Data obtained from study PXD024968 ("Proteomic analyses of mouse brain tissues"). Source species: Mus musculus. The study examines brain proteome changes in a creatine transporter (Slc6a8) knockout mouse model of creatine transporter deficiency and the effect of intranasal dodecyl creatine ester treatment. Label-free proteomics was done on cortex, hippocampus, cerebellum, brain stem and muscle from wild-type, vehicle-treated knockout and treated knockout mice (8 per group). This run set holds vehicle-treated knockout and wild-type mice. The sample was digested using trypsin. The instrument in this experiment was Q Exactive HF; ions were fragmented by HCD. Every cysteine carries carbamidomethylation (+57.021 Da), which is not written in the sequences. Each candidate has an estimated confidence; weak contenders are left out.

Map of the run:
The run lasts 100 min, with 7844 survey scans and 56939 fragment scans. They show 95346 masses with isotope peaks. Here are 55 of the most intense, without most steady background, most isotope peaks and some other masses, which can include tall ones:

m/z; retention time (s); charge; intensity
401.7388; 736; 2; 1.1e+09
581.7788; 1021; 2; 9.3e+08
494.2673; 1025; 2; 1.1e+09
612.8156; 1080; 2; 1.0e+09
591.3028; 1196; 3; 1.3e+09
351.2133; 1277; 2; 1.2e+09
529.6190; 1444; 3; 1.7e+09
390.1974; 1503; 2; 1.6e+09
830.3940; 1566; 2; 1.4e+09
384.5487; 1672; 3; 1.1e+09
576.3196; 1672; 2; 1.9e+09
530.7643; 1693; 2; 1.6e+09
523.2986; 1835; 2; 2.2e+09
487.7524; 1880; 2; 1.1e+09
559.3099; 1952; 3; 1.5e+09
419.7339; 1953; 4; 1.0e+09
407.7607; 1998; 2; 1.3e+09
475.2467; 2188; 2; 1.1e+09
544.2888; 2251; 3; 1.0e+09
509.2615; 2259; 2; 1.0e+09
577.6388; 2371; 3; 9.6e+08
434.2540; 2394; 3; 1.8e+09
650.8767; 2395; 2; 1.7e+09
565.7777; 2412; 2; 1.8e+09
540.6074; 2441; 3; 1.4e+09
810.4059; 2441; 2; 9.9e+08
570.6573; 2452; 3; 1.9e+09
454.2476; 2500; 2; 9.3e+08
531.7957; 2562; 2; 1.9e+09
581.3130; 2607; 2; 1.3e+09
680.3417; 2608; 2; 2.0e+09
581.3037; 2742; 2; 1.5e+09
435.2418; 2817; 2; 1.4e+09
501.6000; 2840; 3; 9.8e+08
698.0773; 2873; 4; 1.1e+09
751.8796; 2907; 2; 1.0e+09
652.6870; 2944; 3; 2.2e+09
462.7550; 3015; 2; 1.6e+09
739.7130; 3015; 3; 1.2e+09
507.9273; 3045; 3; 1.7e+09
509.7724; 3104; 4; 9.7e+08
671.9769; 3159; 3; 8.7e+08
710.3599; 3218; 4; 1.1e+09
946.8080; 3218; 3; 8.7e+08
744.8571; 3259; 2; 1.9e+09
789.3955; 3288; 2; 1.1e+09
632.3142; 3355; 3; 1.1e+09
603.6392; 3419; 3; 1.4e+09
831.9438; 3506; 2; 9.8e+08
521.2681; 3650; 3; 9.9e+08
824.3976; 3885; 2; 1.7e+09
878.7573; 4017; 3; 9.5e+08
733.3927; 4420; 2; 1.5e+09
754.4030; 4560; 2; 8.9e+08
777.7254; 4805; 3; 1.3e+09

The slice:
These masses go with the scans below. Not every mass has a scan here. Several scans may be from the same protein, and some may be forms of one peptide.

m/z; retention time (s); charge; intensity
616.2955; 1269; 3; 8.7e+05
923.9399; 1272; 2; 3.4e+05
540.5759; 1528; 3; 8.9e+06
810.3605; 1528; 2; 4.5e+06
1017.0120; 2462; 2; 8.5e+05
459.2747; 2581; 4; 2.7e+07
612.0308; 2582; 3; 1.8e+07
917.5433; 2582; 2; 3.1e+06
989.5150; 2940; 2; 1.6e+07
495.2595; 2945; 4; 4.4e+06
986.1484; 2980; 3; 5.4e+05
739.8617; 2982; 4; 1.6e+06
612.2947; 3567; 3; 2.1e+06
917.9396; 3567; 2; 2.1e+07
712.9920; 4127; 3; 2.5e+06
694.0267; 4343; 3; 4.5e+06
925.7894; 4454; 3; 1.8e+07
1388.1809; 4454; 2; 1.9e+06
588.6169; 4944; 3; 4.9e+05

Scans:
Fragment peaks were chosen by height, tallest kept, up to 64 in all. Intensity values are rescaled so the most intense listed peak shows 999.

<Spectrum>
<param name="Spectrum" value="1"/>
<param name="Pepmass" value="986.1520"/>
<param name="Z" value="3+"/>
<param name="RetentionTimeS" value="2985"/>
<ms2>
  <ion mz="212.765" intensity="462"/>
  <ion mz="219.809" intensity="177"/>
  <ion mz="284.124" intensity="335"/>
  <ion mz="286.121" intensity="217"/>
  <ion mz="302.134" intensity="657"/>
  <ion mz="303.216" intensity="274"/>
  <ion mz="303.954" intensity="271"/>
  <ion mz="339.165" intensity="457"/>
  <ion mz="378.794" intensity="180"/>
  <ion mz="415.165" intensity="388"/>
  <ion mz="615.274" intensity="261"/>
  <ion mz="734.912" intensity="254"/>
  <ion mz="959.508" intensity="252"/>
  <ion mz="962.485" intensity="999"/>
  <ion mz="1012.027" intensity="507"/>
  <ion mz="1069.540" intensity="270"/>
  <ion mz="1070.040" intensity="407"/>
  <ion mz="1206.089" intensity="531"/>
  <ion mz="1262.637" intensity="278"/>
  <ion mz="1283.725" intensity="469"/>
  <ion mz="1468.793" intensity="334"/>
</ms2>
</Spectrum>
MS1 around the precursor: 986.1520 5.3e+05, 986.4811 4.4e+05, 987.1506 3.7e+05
Sequences that fit:
#1 ETAMLSWDVPENDGGAPVKNYHIEKR 90%
Source protein: Titin (Ttn, A2ASS6)
What each peak is: [(303.22, "y2+"), (959.51, "y7+"), (1283.73, "y10+"), (1468.79, "y13+"), (734.91, "y13++"), (962.49, "y17++"), (1012.03, "y18++"), (1069.54, "y19++"), (1206.09, "y21++"), (1262.64, "y22++"), (302.13, "b3+"), (284.12, "b3-H2O+"), (415.17, "b4-H2O+"), (615.27, "b6-H2O+"), (1070.04, "y19++ isotope")]

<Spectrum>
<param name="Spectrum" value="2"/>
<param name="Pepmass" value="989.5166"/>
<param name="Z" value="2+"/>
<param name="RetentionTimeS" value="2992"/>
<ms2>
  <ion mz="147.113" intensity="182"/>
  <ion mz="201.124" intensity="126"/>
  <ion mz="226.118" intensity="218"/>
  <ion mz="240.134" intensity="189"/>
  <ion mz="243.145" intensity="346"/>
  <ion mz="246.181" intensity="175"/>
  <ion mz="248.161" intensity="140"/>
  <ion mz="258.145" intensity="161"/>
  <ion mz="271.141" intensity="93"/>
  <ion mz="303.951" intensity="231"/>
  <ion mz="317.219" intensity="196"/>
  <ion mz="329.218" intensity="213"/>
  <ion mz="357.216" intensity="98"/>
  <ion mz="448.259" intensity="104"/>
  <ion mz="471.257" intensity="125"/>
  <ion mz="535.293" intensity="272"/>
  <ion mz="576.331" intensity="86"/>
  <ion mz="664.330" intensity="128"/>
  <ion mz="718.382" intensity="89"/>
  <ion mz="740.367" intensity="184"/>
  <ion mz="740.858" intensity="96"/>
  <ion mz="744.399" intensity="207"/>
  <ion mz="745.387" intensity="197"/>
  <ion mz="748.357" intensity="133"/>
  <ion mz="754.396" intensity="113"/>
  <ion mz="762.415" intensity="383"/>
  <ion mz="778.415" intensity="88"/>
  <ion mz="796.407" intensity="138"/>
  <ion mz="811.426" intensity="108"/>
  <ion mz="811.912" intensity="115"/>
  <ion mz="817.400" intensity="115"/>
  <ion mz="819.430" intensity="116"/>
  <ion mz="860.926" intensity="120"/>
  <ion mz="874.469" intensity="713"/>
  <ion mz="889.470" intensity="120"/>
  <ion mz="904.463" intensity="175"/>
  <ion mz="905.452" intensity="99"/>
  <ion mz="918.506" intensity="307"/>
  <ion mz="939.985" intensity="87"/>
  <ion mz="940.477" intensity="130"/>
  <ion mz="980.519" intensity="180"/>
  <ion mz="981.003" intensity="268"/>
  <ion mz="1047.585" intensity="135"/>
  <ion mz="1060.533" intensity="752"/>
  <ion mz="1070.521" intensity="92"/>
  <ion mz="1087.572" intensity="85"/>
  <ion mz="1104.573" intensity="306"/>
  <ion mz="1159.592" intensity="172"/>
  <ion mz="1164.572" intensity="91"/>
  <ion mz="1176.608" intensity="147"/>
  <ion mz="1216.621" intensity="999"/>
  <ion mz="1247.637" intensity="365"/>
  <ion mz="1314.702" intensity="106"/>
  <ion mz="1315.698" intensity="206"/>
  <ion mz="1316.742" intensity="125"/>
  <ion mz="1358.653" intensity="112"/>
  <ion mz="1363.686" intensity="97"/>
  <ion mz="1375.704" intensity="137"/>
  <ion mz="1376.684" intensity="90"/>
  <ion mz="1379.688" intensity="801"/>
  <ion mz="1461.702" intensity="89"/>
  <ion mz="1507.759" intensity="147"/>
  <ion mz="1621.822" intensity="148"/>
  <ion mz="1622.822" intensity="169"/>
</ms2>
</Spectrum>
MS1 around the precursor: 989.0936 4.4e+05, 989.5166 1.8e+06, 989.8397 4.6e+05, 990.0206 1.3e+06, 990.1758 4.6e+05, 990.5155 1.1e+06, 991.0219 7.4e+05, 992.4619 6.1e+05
Sequences that fit:
#1 VTGVNKYGVGEPLESMAVK 99%
Source protein: Titin (Ttn, A2ASS6)
What each peak is: [(147.11, "y1+"), (246.18, "y2+"), (317.22, "y3+"), (448.26, "y4+"), (535.29, "y5+"), (664.33, "y6+"), (874.47, "y8+"), (1060.53, "y10+"), (1159.59, "y11+"), (1216.62, "y12+"), (1379.69, "y13+"), (754.40, "y14++"), (1621.82, "y15+"), (811.43, "y15++"), (889.47, "y17++"), (939.99, "y18++"), (201.12, "b2+"), (258.15, "b3+"), (357.22, "b4+"), (471.26, "b5+"), (762.42, "b7+"), (819.43, "b8+"), (918.51, "b9+"), (1104.57, "b11+"), (1314.70, "b13+"), (240.13, "b3-H2O+"), (744.40, "b7-H2O+"), (745.39, "b7-NH3+"), (329.22, "a4+"), (980.52, "parent-H2O++"), (981.00, "parent-NH3++"), (243.15, "int(NK)"), (271.14, "int(GVN)"), (1622.82, "y15+ isotope")]

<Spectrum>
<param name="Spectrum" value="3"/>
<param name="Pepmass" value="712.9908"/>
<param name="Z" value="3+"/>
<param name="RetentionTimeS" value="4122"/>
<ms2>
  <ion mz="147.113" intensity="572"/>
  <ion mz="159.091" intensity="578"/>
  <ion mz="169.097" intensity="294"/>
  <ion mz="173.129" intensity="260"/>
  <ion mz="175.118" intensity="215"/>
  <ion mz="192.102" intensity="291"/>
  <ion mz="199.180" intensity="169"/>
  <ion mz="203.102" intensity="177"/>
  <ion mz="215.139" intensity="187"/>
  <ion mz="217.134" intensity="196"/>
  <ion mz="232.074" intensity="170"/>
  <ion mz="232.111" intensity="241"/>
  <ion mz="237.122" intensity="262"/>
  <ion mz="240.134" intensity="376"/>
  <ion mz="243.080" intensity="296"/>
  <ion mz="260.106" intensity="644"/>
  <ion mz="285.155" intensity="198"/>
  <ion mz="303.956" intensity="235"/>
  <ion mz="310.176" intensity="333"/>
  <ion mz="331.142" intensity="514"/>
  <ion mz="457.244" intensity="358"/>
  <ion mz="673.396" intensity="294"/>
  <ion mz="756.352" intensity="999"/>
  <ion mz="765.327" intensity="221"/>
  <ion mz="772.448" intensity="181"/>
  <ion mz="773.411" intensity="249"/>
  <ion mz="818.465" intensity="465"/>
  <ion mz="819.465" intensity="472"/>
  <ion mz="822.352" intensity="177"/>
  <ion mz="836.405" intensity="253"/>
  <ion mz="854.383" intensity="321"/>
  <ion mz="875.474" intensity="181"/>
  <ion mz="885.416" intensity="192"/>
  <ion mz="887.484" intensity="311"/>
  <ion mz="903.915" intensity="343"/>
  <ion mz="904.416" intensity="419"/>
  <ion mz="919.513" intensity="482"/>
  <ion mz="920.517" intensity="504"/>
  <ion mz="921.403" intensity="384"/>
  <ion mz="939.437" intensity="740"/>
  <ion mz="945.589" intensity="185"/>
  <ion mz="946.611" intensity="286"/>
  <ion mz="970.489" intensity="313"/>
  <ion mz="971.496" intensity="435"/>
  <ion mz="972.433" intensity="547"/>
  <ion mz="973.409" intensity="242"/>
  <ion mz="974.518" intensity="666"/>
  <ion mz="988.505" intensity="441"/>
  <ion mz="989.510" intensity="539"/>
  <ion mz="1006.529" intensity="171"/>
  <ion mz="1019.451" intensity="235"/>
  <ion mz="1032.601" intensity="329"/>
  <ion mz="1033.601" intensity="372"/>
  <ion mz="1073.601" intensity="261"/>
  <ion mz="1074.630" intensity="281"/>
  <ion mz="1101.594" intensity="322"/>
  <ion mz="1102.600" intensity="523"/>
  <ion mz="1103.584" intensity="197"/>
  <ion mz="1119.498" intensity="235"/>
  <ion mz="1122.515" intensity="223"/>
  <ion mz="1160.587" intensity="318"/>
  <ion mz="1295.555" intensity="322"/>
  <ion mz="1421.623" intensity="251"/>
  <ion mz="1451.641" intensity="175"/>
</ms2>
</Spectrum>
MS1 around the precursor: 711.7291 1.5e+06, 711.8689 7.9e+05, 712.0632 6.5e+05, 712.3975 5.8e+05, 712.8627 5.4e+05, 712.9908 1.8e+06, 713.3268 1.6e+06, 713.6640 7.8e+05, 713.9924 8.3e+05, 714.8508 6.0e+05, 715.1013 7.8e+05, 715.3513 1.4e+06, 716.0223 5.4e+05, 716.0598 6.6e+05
Sequences that fit: none found

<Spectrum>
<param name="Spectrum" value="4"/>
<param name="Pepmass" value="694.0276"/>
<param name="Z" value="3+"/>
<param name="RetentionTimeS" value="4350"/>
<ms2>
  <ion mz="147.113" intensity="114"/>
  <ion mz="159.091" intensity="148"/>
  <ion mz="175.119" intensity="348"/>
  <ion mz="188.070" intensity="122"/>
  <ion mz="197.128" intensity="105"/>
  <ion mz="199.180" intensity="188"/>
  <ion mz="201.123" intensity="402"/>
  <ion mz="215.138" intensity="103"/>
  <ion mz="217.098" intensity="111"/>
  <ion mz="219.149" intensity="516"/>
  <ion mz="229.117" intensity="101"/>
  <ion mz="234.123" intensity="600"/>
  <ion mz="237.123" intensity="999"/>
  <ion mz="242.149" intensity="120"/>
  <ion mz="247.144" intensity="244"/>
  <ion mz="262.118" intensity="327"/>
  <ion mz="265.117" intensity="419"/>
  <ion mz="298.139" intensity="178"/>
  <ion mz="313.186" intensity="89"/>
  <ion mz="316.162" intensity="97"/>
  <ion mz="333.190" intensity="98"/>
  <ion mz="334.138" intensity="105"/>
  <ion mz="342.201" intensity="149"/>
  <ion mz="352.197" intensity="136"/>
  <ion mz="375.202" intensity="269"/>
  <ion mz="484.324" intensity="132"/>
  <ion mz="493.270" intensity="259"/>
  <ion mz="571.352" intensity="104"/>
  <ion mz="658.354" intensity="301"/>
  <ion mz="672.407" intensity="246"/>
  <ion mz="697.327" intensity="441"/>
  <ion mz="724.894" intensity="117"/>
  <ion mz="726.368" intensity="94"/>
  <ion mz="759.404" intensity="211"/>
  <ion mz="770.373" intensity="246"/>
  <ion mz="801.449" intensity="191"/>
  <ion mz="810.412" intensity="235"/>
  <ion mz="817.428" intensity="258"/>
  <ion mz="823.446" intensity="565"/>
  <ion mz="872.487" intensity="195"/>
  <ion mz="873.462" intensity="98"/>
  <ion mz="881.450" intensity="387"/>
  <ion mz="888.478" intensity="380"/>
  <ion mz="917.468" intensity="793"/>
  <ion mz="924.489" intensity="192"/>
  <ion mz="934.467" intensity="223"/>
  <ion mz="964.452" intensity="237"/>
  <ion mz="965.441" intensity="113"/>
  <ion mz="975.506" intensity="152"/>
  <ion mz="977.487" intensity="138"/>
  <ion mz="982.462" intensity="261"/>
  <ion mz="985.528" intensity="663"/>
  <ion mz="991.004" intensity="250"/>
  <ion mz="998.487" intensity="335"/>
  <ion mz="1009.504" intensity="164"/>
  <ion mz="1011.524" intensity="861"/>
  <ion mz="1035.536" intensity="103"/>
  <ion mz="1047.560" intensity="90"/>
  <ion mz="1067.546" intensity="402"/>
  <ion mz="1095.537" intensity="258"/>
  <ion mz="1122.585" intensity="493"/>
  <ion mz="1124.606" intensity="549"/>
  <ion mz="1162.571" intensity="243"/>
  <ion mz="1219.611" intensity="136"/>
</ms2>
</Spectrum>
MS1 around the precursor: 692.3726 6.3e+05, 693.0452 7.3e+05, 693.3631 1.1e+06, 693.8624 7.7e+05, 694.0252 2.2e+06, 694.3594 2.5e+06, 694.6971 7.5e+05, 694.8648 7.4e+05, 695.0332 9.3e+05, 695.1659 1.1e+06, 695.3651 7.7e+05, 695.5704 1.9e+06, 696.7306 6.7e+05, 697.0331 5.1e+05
Sequences that fit: no peptide assigned

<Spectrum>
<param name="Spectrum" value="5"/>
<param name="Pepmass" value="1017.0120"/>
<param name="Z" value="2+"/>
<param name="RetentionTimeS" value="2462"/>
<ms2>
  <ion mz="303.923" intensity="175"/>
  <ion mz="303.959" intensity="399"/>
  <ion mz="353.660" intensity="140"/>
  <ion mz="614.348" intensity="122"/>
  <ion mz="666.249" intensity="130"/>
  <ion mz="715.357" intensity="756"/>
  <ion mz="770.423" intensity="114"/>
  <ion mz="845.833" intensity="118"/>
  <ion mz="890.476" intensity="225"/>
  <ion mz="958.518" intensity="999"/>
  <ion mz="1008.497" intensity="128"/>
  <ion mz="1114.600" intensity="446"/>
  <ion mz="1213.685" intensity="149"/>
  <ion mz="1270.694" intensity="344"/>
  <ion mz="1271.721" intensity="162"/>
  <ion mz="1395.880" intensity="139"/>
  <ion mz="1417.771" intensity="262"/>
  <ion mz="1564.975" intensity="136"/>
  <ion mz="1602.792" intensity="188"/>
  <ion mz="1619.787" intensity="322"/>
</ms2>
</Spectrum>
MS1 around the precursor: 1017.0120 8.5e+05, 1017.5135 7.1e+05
Sequences that fit:
#1 VSGENEFGVGVPAETKEGVK 90%
Source protein: Titin (Ttn, A2ASS6)
What each peak is: [(958.52, "y9+"), (1114.60, "y11+"), (1213.69, "y12+"), (1270.69, "y13+"), (1417.77, "y14+"), (1008.50, "parent-NH3++")]

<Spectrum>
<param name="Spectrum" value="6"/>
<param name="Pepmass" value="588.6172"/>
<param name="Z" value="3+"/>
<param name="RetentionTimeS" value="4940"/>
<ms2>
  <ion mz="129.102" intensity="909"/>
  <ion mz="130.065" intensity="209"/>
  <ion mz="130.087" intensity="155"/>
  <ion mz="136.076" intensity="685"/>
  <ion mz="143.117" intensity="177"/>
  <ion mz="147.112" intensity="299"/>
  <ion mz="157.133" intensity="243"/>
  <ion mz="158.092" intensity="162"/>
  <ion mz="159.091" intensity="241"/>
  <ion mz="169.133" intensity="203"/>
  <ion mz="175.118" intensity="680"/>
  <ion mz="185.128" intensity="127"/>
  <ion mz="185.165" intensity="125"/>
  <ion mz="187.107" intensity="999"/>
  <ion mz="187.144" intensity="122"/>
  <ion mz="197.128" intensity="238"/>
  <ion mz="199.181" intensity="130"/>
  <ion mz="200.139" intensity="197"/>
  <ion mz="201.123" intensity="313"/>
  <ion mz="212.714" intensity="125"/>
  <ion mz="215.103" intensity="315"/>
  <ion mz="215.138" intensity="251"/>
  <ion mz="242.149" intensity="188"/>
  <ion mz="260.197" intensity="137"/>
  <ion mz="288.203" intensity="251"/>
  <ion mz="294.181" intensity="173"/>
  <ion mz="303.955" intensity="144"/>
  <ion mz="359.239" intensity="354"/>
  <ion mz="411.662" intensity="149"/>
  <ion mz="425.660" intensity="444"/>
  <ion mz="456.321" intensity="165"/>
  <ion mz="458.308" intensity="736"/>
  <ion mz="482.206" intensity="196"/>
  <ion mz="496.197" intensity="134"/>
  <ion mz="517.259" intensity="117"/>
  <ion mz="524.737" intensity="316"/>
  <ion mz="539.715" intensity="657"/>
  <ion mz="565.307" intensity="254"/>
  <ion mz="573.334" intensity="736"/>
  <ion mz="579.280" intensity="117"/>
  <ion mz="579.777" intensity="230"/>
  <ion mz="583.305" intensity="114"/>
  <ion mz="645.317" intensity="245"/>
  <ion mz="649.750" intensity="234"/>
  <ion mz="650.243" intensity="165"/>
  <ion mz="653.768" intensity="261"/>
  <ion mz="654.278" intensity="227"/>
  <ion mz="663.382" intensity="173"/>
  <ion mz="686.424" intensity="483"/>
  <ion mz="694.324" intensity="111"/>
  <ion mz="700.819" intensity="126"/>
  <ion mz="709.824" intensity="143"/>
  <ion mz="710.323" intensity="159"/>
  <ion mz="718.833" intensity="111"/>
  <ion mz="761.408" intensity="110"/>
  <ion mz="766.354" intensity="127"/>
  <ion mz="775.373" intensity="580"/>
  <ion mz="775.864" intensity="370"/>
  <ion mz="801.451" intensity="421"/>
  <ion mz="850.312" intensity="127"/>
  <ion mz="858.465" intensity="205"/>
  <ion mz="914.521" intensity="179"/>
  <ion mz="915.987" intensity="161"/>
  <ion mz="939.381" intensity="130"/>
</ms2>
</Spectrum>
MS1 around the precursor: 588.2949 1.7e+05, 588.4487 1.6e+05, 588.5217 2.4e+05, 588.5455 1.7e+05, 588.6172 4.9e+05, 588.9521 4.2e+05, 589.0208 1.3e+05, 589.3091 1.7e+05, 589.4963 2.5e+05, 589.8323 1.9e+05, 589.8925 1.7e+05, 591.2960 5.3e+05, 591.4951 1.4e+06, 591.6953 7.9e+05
Sequences that fit:
#1 DVLEEPEIDLDVALR plus a calcium ion in place of two protons (+37.947 Da), site not determined 90%
Source protein: Titin (Ttn, A2ASS6)
What each peak is: [(175.12, "y1+"), (288.20, "y2+"), (359.24, "y3+"), (458.31, "y4+"), (573.33, "y5+"), (686.42, "y6+"), (801.45, "y7+"), (914.52, "y8+"), (718.83, "y12++"), (775.37, "y13++"), (215.10, "b2+"), (850.31, "b7+"), (158.09, "y1-NH3+"), (709.82, "y12-H2O++"), (710.32, "y12-NH3++"), (187.11, "a2+")]

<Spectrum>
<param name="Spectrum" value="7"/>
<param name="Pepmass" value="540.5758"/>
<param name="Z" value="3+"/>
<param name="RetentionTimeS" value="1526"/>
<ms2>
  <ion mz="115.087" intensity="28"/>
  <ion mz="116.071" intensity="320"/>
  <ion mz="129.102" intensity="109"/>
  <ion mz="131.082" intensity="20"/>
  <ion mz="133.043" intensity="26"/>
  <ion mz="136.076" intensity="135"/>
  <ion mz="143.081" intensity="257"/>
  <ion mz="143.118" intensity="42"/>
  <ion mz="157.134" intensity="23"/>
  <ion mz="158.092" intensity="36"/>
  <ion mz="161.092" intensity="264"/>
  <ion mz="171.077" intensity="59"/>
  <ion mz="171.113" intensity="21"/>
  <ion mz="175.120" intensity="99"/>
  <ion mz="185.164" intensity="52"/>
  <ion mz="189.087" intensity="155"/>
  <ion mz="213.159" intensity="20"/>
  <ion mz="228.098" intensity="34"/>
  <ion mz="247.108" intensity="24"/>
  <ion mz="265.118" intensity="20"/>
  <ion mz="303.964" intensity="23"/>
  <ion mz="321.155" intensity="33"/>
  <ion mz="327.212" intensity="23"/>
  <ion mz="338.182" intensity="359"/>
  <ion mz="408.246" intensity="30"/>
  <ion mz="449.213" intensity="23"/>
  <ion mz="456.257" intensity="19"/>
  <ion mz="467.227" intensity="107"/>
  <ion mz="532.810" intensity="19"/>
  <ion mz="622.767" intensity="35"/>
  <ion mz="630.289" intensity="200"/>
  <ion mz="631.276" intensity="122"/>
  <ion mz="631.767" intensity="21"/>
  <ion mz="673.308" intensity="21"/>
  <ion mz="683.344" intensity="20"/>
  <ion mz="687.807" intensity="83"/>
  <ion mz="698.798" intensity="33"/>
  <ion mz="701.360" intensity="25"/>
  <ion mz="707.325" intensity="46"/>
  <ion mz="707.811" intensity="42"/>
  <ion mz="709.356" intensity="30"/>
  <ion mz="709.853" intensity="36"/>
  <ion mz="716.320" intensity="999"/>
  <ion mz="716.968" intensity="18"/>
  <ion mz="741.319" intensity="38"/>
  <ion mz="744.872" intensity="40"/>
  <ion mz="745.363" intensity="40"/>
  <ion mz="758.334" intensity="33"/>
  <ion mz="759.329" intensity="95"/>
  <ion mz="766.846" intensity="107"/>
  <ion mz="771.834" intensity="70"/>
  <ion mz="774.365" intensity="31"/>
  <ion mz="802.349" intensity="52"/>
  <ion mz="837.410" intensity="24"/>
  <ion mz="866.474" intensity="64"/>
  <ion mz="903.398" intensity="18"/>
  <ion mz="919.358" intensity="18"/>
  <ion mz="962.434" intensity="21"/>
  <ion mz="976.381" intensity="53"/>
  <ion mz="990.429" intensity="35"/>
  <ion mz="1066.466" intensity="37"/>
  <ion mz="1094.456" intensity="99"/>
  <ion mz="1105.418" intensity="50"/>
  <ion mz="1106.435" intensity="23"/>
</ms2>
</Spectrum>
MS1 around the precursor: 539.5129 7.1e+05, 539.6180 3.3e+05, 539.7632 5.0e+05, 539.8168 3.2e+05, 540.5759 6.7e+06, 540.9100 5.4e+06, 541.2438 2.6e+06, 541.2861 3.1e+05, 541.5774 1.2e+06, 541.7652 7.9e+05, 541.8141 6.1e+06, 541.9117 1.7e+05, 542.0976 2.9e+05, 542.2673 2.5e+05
Sequences that fit:
#1 STGLREGCEYEYR 99%
Source protein: Titin (Ttn, A2ASS6)
What each peak is: [(175.12, "y1+"), (338.18, "y2+"), (467.23, "y3+"), (630.29, "y4+"), (759.33, "y5+"), (919.36, "y6+"), (976.38, "y7+"), (1105.42, "y8+"), (631.28, "y9++"), (687.81, "y10++"), (716.32, "y11++"), (766.85, "y12++"), (189.09, "b2+"), (701.36, "b7+"), (990.43, "b9+"), (158.09, "y1-NH3+"), (321.16, "y2-NH3+"), (449.21, "y3-H2O+"), (741.32, "y5-H2O+"), (707.33, "y11-H2O++"), (707.81, "y11-NH3++"), (758.33, "y12-NH3++"), (171.08, "b2-H2O+"), (228.10, "b3-H2O+"), (683.34, "b7-H2O+"), (161.09, "a2+"), (962.43, "a9+"), (143.12, "int(GL-CO)"), (171.11, "int(GL)"), (327.21, "int(GLR)"), (456.26, "int(GLRE)"), (133.04, "imm C(cam)"), (136.08, "imm Y")]

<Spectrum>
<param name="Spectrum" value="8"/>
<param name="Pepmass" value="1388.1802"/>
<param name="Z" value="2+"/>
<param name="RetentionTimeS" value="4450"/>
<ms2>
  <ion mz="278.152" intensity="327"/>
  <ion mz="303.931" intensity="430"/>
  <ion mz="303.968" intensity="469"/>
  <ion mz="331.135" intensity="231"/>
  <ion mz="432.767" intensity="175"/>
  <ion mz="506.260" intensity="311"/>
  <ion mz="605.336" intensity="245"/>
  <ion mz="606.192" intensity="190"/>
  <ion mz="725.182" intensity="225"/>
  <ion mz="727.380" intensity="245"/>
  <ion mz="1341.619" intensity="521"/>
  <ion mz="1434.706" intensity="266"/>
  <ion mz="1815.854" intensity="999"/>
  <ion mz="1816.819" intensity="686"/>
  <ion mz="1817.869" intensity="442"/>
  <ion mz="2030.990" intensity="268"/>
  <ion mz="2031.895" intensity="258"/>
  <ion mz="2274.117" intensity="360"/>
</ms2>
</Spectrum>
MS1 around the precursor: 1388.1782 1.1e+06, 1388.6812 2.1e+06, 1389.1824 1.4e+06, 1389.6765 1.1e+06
Sequences that fit:
#1 SSITLGWSKPVYDGGSDVTGYVVEMK 90%
Source protein: Titin (Ttn, A2ASS6)
What each peak is: [(278.15, "y2+"), (506.26, "y4+"), (605.34, "y5+"), (1341.62, "y13+"), (1815.85, "y17+"), (2030.99, "y19+"), (2274.12, "y21+"), (1434.71, "b13+"), (727.38, "b7-H2O+")]

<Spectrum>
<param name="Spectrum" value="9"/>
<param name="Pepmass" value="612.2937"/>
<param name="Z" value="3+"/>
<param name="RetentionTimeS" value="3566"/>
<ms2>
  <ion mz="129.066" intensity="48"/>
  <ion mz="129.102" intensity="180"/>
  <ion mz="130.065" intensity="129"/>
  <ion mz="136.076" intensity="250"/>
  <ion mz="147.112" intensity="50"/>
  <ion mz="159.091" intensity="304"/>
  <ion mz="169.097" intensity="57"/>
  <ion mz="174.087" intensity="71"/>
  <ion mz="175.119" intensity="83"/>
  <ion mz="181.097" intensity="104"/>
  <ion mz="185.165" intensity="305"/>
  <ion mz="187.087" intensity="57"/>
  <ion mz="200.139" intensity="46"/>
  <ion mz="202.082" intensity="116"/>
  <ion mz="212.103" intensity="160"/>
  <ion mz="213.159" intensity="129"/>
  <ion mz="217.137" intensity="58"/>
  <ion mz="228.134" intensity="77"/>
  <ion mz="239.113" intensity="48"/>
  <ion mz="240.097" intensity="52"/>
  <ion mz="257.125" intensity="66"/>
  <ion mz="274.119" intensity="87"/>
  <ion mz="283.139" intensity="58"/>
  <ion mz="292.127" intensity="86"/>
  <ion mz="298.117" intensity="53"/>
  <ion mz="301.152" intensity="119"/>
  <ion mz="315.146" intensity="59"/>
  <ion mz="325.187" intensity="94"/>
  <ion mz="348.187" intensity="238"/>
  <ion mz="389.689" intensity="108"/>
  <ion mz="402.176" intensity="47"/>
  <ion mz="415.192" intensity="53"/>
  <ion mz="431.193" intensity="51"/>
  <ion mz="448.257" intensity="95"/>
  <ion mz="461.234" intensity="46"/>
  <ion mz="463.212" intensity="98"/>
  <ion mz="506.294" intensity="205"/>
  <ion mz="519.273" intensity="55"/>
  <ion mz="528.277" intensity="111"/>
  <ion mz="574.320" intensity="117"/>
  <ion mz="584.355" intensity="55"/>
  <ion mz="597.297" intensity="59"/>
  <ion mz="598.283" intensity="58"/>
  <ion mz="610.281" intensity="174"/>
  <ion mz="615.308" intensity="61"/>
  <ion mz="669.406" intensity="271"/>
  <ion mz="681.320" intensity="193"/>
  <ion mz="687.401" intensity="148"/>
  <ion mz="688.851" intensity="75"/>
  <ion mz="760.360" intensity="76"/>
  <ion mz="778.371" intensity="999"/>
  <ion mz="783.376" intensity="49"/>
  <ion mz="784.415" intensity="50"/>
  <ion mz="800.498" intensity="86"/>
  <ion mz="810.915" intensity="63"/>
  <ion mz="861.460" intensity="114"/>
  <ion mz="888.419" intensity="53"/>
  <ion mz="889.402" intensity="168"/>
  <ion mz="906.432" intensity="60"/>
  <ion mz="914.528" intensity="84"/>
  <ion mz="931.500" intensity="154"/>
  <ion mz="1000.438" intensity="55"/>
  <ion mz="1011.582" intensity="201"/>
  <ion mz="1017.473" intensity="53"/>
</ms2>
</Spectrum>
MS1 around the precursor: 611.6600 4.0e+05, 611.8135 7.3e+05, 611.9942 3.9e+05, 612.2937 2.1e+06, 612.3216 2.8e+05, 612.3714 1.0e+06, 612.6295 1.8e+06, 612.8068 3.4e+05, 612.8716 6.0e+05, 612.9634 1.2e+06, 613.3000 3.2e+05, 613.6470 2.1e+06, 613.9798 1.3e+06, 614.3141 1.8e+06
Sequences that fit:
#1 NSVNLSWQQPAFDGGSK 99%
Source protein: Titin (Ttn, A2ASS6)
What each peak is: [(147.11, "y1+"), (348.19, "y4+"), (463.21, "y5+"), (610.28, "y6+"), (681.32, "y7+"), (778.37, "y8+"), (389.69, "y8++"), (906.43, "y9+"), (202.08, "b2+"), (301.15, "b3+"), (415.19, "b4+"), (528.28, "b5+"), (615.31, "b6+"), (129.10, "y1-H2O+"), (760.36, "y8-H2O+"), (888.42, "y9-H2O+"), (889.40, "y9-NH3+"), (283.14, "b3-H2O+"), (597.30, "b6-H2O+"), (598.28, "b6-NH3+"), (783.38, "b7-H2O+"), (174.09, "a2+"), (169.10, "int(PA)"), (200.14, "int(NL-CO)"), (228.13, "int(NL)"), (257.13, "int(QQ)"), (274.12, "int(SW)"), (315.15, "int(WQ)"), (402.18, "int(SWQ)"), (431.19, "int(PAFD)"), (159.09, "imm W")]
Likely interfering peptide: IVPNILLEQGK, 2+, precursor 612.37. Ions: b2+ 213.16, y4+ 461.23, y5+ 574.32, y6+ 687.40, y8+ 914.53, y9+ 1011.58

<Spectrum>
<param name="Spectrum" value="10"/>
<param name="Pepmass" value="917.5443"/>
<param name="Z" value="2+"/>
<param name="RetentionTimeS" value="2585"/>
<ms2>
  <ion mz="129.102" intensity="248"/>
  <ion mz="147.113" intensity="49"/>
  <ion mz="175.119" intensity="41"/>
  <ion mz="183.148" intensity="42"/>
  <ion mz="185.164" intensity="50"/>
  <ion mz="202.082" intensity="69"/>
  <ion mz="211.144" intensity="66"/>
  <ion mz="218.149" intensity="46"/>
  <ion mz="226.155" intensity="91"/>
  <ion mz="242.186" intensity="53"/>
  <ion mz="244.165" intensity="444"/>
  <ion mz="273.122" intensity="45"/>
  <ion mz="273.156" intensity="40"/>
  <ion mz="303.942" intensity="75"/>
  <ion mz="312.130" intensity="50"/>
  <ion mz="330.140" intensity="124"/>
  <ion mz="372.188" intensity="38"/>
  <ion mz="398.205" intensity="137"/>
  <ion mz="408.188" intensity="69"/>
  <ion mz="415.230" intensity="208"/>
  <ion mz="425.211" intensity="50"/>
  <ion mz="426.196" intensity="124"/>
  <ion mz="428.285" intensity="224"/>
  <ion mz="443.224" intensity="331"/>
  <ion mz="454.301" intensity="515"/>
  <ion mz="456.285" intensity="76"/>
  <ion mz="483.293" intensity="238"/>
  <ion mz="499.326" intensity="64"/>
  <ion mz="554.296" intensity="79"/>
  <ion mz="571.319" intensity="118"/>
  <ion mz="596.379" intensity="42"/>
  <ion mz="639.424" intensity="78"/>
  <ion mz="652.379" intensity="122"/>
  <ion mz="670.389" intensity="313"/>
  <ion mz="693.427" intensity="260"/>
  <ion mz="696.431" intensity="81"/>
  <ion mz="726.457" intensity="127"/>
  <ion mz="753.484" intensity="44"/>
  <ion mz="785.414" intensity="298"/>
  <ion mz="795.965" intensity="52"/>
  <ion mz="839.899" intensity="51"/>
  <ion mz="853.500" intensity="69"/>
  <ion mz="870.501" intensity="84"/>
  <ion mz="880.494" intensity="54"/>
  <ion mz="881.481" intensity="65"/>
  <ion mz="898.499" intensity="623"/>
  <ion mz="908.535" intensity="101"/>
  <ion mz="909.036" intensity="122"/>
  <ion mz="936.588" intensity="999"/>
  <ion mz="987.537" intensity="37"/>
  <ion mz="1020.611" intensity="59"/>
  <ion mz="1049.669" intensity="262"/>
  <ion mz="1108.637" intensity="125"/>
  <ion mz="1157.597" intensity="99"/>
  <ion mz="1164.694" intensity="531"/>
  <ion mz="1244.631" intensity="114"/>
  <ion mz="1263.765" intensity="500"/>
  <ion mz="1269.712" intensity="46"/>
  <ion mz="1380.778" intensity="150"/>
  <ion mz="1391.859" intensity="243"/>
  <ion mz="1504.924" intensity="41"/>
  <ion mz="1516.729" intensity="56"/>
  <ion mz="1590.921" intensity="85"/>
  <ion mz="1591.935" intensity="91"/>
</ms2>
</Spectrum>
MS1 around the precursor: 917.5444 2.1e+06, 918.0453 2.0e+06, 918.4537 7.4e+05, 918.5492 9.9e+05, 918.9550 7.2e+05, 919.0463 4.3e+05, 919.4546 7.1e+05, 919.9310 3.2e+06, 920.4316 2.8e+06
Sequences that fit:
#1 AGSNLKVDIPISGKPLPK 99%
Source protein: Titin (Ttn, A2ASS6)
What each peak is: [(147.11, "y1+"), (244.17, "y2+"), (454.30, "y4+"), (639.42, "y6+"), (726.46, "y7+"), (936.59, "y9+"), (1049.67, "y10+"), (1164.69, "y11+"), (1263.77, "y12+"), (1391.86, "y13+"), (696.43, "y13++"), (330.14, "b4+"), (443.22, "b5+"), (571.32, "b6+"), (670.39, "b7+"), (785.41, "b8+"), (898.50, "b9+"), (1108.64, "b11+"), (1380.78, "b14+"), (1590.92, "b16+"), (795.97, "b16++"), (129.10, "y1-H2O+"), (226.16, "y2-H2O+"), (312.13, "b4-H2O+"), (425.21, "b5-H2O+"), (426.20, "b5-NH3+"), (554.30, "b6-NH3+"), (652.38, "b7-H2O+"), (880.49, "b9-H2O+"), (415.23, "a5+"), (870.50, "a9+"), (908.54, "parent-H2O++"), (909.04, "parent-NH3++"), (183.15, "int(IP-CO)"), (202.08, "int(SN)"), (211.14, "int(IP)"), (242.19, "int(LK)"), (273.16, "int(SGK)"), (372.19, "int(GSNL)"), (456.29, "int(LKVD)"), (483.29, "int(PISGK)"), (1591.94, "b16+ isotope")]

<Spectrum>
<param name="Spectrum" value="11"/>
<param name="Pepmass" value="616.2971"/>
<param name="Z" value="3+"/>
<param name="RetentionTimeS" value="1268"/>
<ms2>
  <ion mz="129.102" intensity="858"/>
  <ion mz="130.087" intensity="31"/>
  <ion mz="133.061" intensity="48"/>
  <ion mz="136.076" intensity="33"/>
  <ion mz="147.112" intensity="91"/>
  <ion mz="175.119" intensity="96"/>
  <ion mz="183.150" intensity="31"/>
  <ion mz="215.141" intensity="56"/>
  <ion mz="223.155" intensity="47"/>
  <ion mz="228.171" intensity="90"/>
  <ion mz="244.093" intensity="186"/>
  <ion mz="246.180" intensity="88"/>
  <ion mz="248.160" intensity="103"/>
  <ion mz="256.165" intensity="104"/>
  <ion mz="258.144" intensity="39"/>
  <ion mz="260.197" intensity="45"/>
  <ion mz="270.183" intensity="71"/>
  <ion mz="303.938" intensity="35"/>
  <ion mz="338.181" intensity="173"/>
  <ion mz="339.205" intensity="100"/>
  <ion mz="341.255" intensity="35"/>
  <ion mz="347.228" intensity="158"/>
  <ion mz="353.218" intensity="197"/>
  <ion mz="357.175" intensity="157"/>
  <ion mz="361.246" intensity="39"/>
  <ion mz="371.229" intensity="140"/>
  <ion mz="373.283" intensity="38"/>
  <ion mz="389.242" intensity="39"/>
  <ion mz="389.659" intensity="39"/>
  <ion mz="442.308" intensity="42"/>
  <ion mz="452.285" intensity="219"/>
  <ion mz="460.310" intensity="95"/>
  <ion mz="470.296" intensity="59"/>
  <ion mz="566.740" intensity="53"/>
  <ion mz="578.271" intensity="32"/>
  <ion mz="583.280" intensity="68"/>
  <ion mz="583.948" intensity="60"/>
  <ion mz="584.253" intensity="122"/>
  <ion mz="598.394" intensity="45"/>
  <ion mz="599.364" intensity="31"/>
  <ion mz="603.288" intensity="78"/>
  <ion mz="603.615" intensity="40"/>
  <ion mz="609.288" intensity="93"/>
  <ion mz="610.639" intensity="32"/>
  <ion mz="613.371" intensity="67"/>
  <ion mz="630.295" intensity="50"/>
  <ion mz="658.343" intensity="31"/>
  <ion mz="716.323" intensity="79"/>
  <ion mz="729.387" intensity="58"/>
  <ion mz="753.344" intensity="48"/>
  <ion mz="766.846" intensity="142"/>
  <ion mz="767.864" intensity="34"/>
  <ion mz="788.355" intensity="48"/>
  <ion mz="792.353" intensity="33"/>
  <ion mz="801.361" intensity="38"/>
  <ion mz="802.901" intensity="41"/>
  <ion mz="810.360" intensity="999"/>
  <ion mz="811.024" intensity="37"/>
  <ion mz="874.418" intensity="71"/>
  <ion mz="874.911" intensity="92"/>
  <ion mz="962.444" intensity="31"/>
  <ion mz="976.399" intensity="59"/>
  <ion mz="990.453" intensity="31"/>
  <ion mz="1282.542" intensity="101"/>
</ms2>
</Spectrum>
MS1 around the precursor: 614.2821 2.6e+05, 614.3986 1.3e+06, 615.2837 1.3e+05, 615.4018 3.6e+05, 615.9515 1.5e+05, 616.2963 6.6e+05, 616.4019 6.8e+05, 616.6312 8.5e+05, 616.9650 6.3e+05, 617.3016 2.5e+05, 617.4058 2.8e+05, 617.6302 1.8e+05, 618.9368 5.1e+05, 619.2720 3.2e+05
Relative to scan 7, the neutral mass is about 227.16 Da heavier. Recurring here: that scan's y1+, y2+, y4+, y7+, y11++ and y12++.
Sequences that fit:
#1 VKSTGLREGCEYEYR 99%
Source protein: Titin (Ttn, A2ASS6)
What each peak is: [(175.12, "y1+"), (338.18, "y2+"), (630.30, "y4+"), (976.40, "y7+"), (716.32, "y11++"), (766.85, "y12++"), (810.36, "y13++"), (874.42, "y14++"), (583.28, "y14+++"), (228.17, "b2+"), (801.36, "y13-H2O++"), (136.08, "imm Y")]

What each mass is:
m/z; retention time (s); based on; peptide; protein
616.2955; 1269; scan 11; VKSTGLREGCEYEYR; Ttn
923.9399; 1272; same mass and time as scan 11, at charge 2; VKSTGLREGCEYEYR; Ttn
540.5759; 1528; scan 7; STGLREGCEYEYR; Ttn
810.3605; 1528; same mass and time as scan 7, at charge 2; STGLREGCEYEYR; Ttn
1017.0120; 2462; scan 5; VSGENEFGVGVPAETKEGVK; Ttn
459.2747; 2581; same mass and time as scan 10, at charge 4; AGSNLKVDIPISGKPLPK; Ttn
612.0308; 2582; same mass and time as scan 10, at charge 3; AGSNLKVDIPISGKPLPK; Ttn
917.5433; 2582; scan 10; AGSNLKVDIPISGKPLPK; Ttn
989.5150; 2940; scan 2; VTGVNKYGVGEPLESMAVK; Ttn
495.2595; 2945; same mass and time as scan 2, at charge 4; VTGVNKYGVGEPLESMAVK; Ttn
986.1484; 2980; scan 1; ETAMLSWDVPENDGGAPVKNYHIEKR; Ttn
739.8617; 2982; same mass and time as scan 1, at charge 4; ETAMLSWDVPENDGGAPVKNYHIEKR; Ttn
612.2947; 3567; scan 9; NSVNLSWQQPAFDGGSK; Ttn
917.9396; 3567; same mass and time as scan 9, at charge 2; NSVNLSWQQPAFDGGSK; Ttn
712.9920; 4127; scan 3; unassigned; -
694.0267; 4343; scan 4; unassigned; -
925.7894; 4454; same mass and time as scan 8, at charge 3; SSITLGWSKPVYDGGSDVTGYVVEMK; Ttn
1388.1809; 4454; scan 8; SSITLGWSKPVYDGGSDVTGYVVEMK; Ttn
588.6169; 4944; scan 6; DVLEEPEIDLDVALR with a calcium ion in place of two protons (+37.947 Da) (unlocalised); Ttn

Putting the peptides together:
- Scans 1, 2, 5, 6, 7, 8, 9, 10 and 11: 9 peptides of Titin (Ttn, A2ASS6). These scans cover residues 27746-27764, 27831-27845, 28081-28106, 28140-28159, 28279-28296, 28571-28587, 28970-28995 and 29053-29067 of its 35213 residues.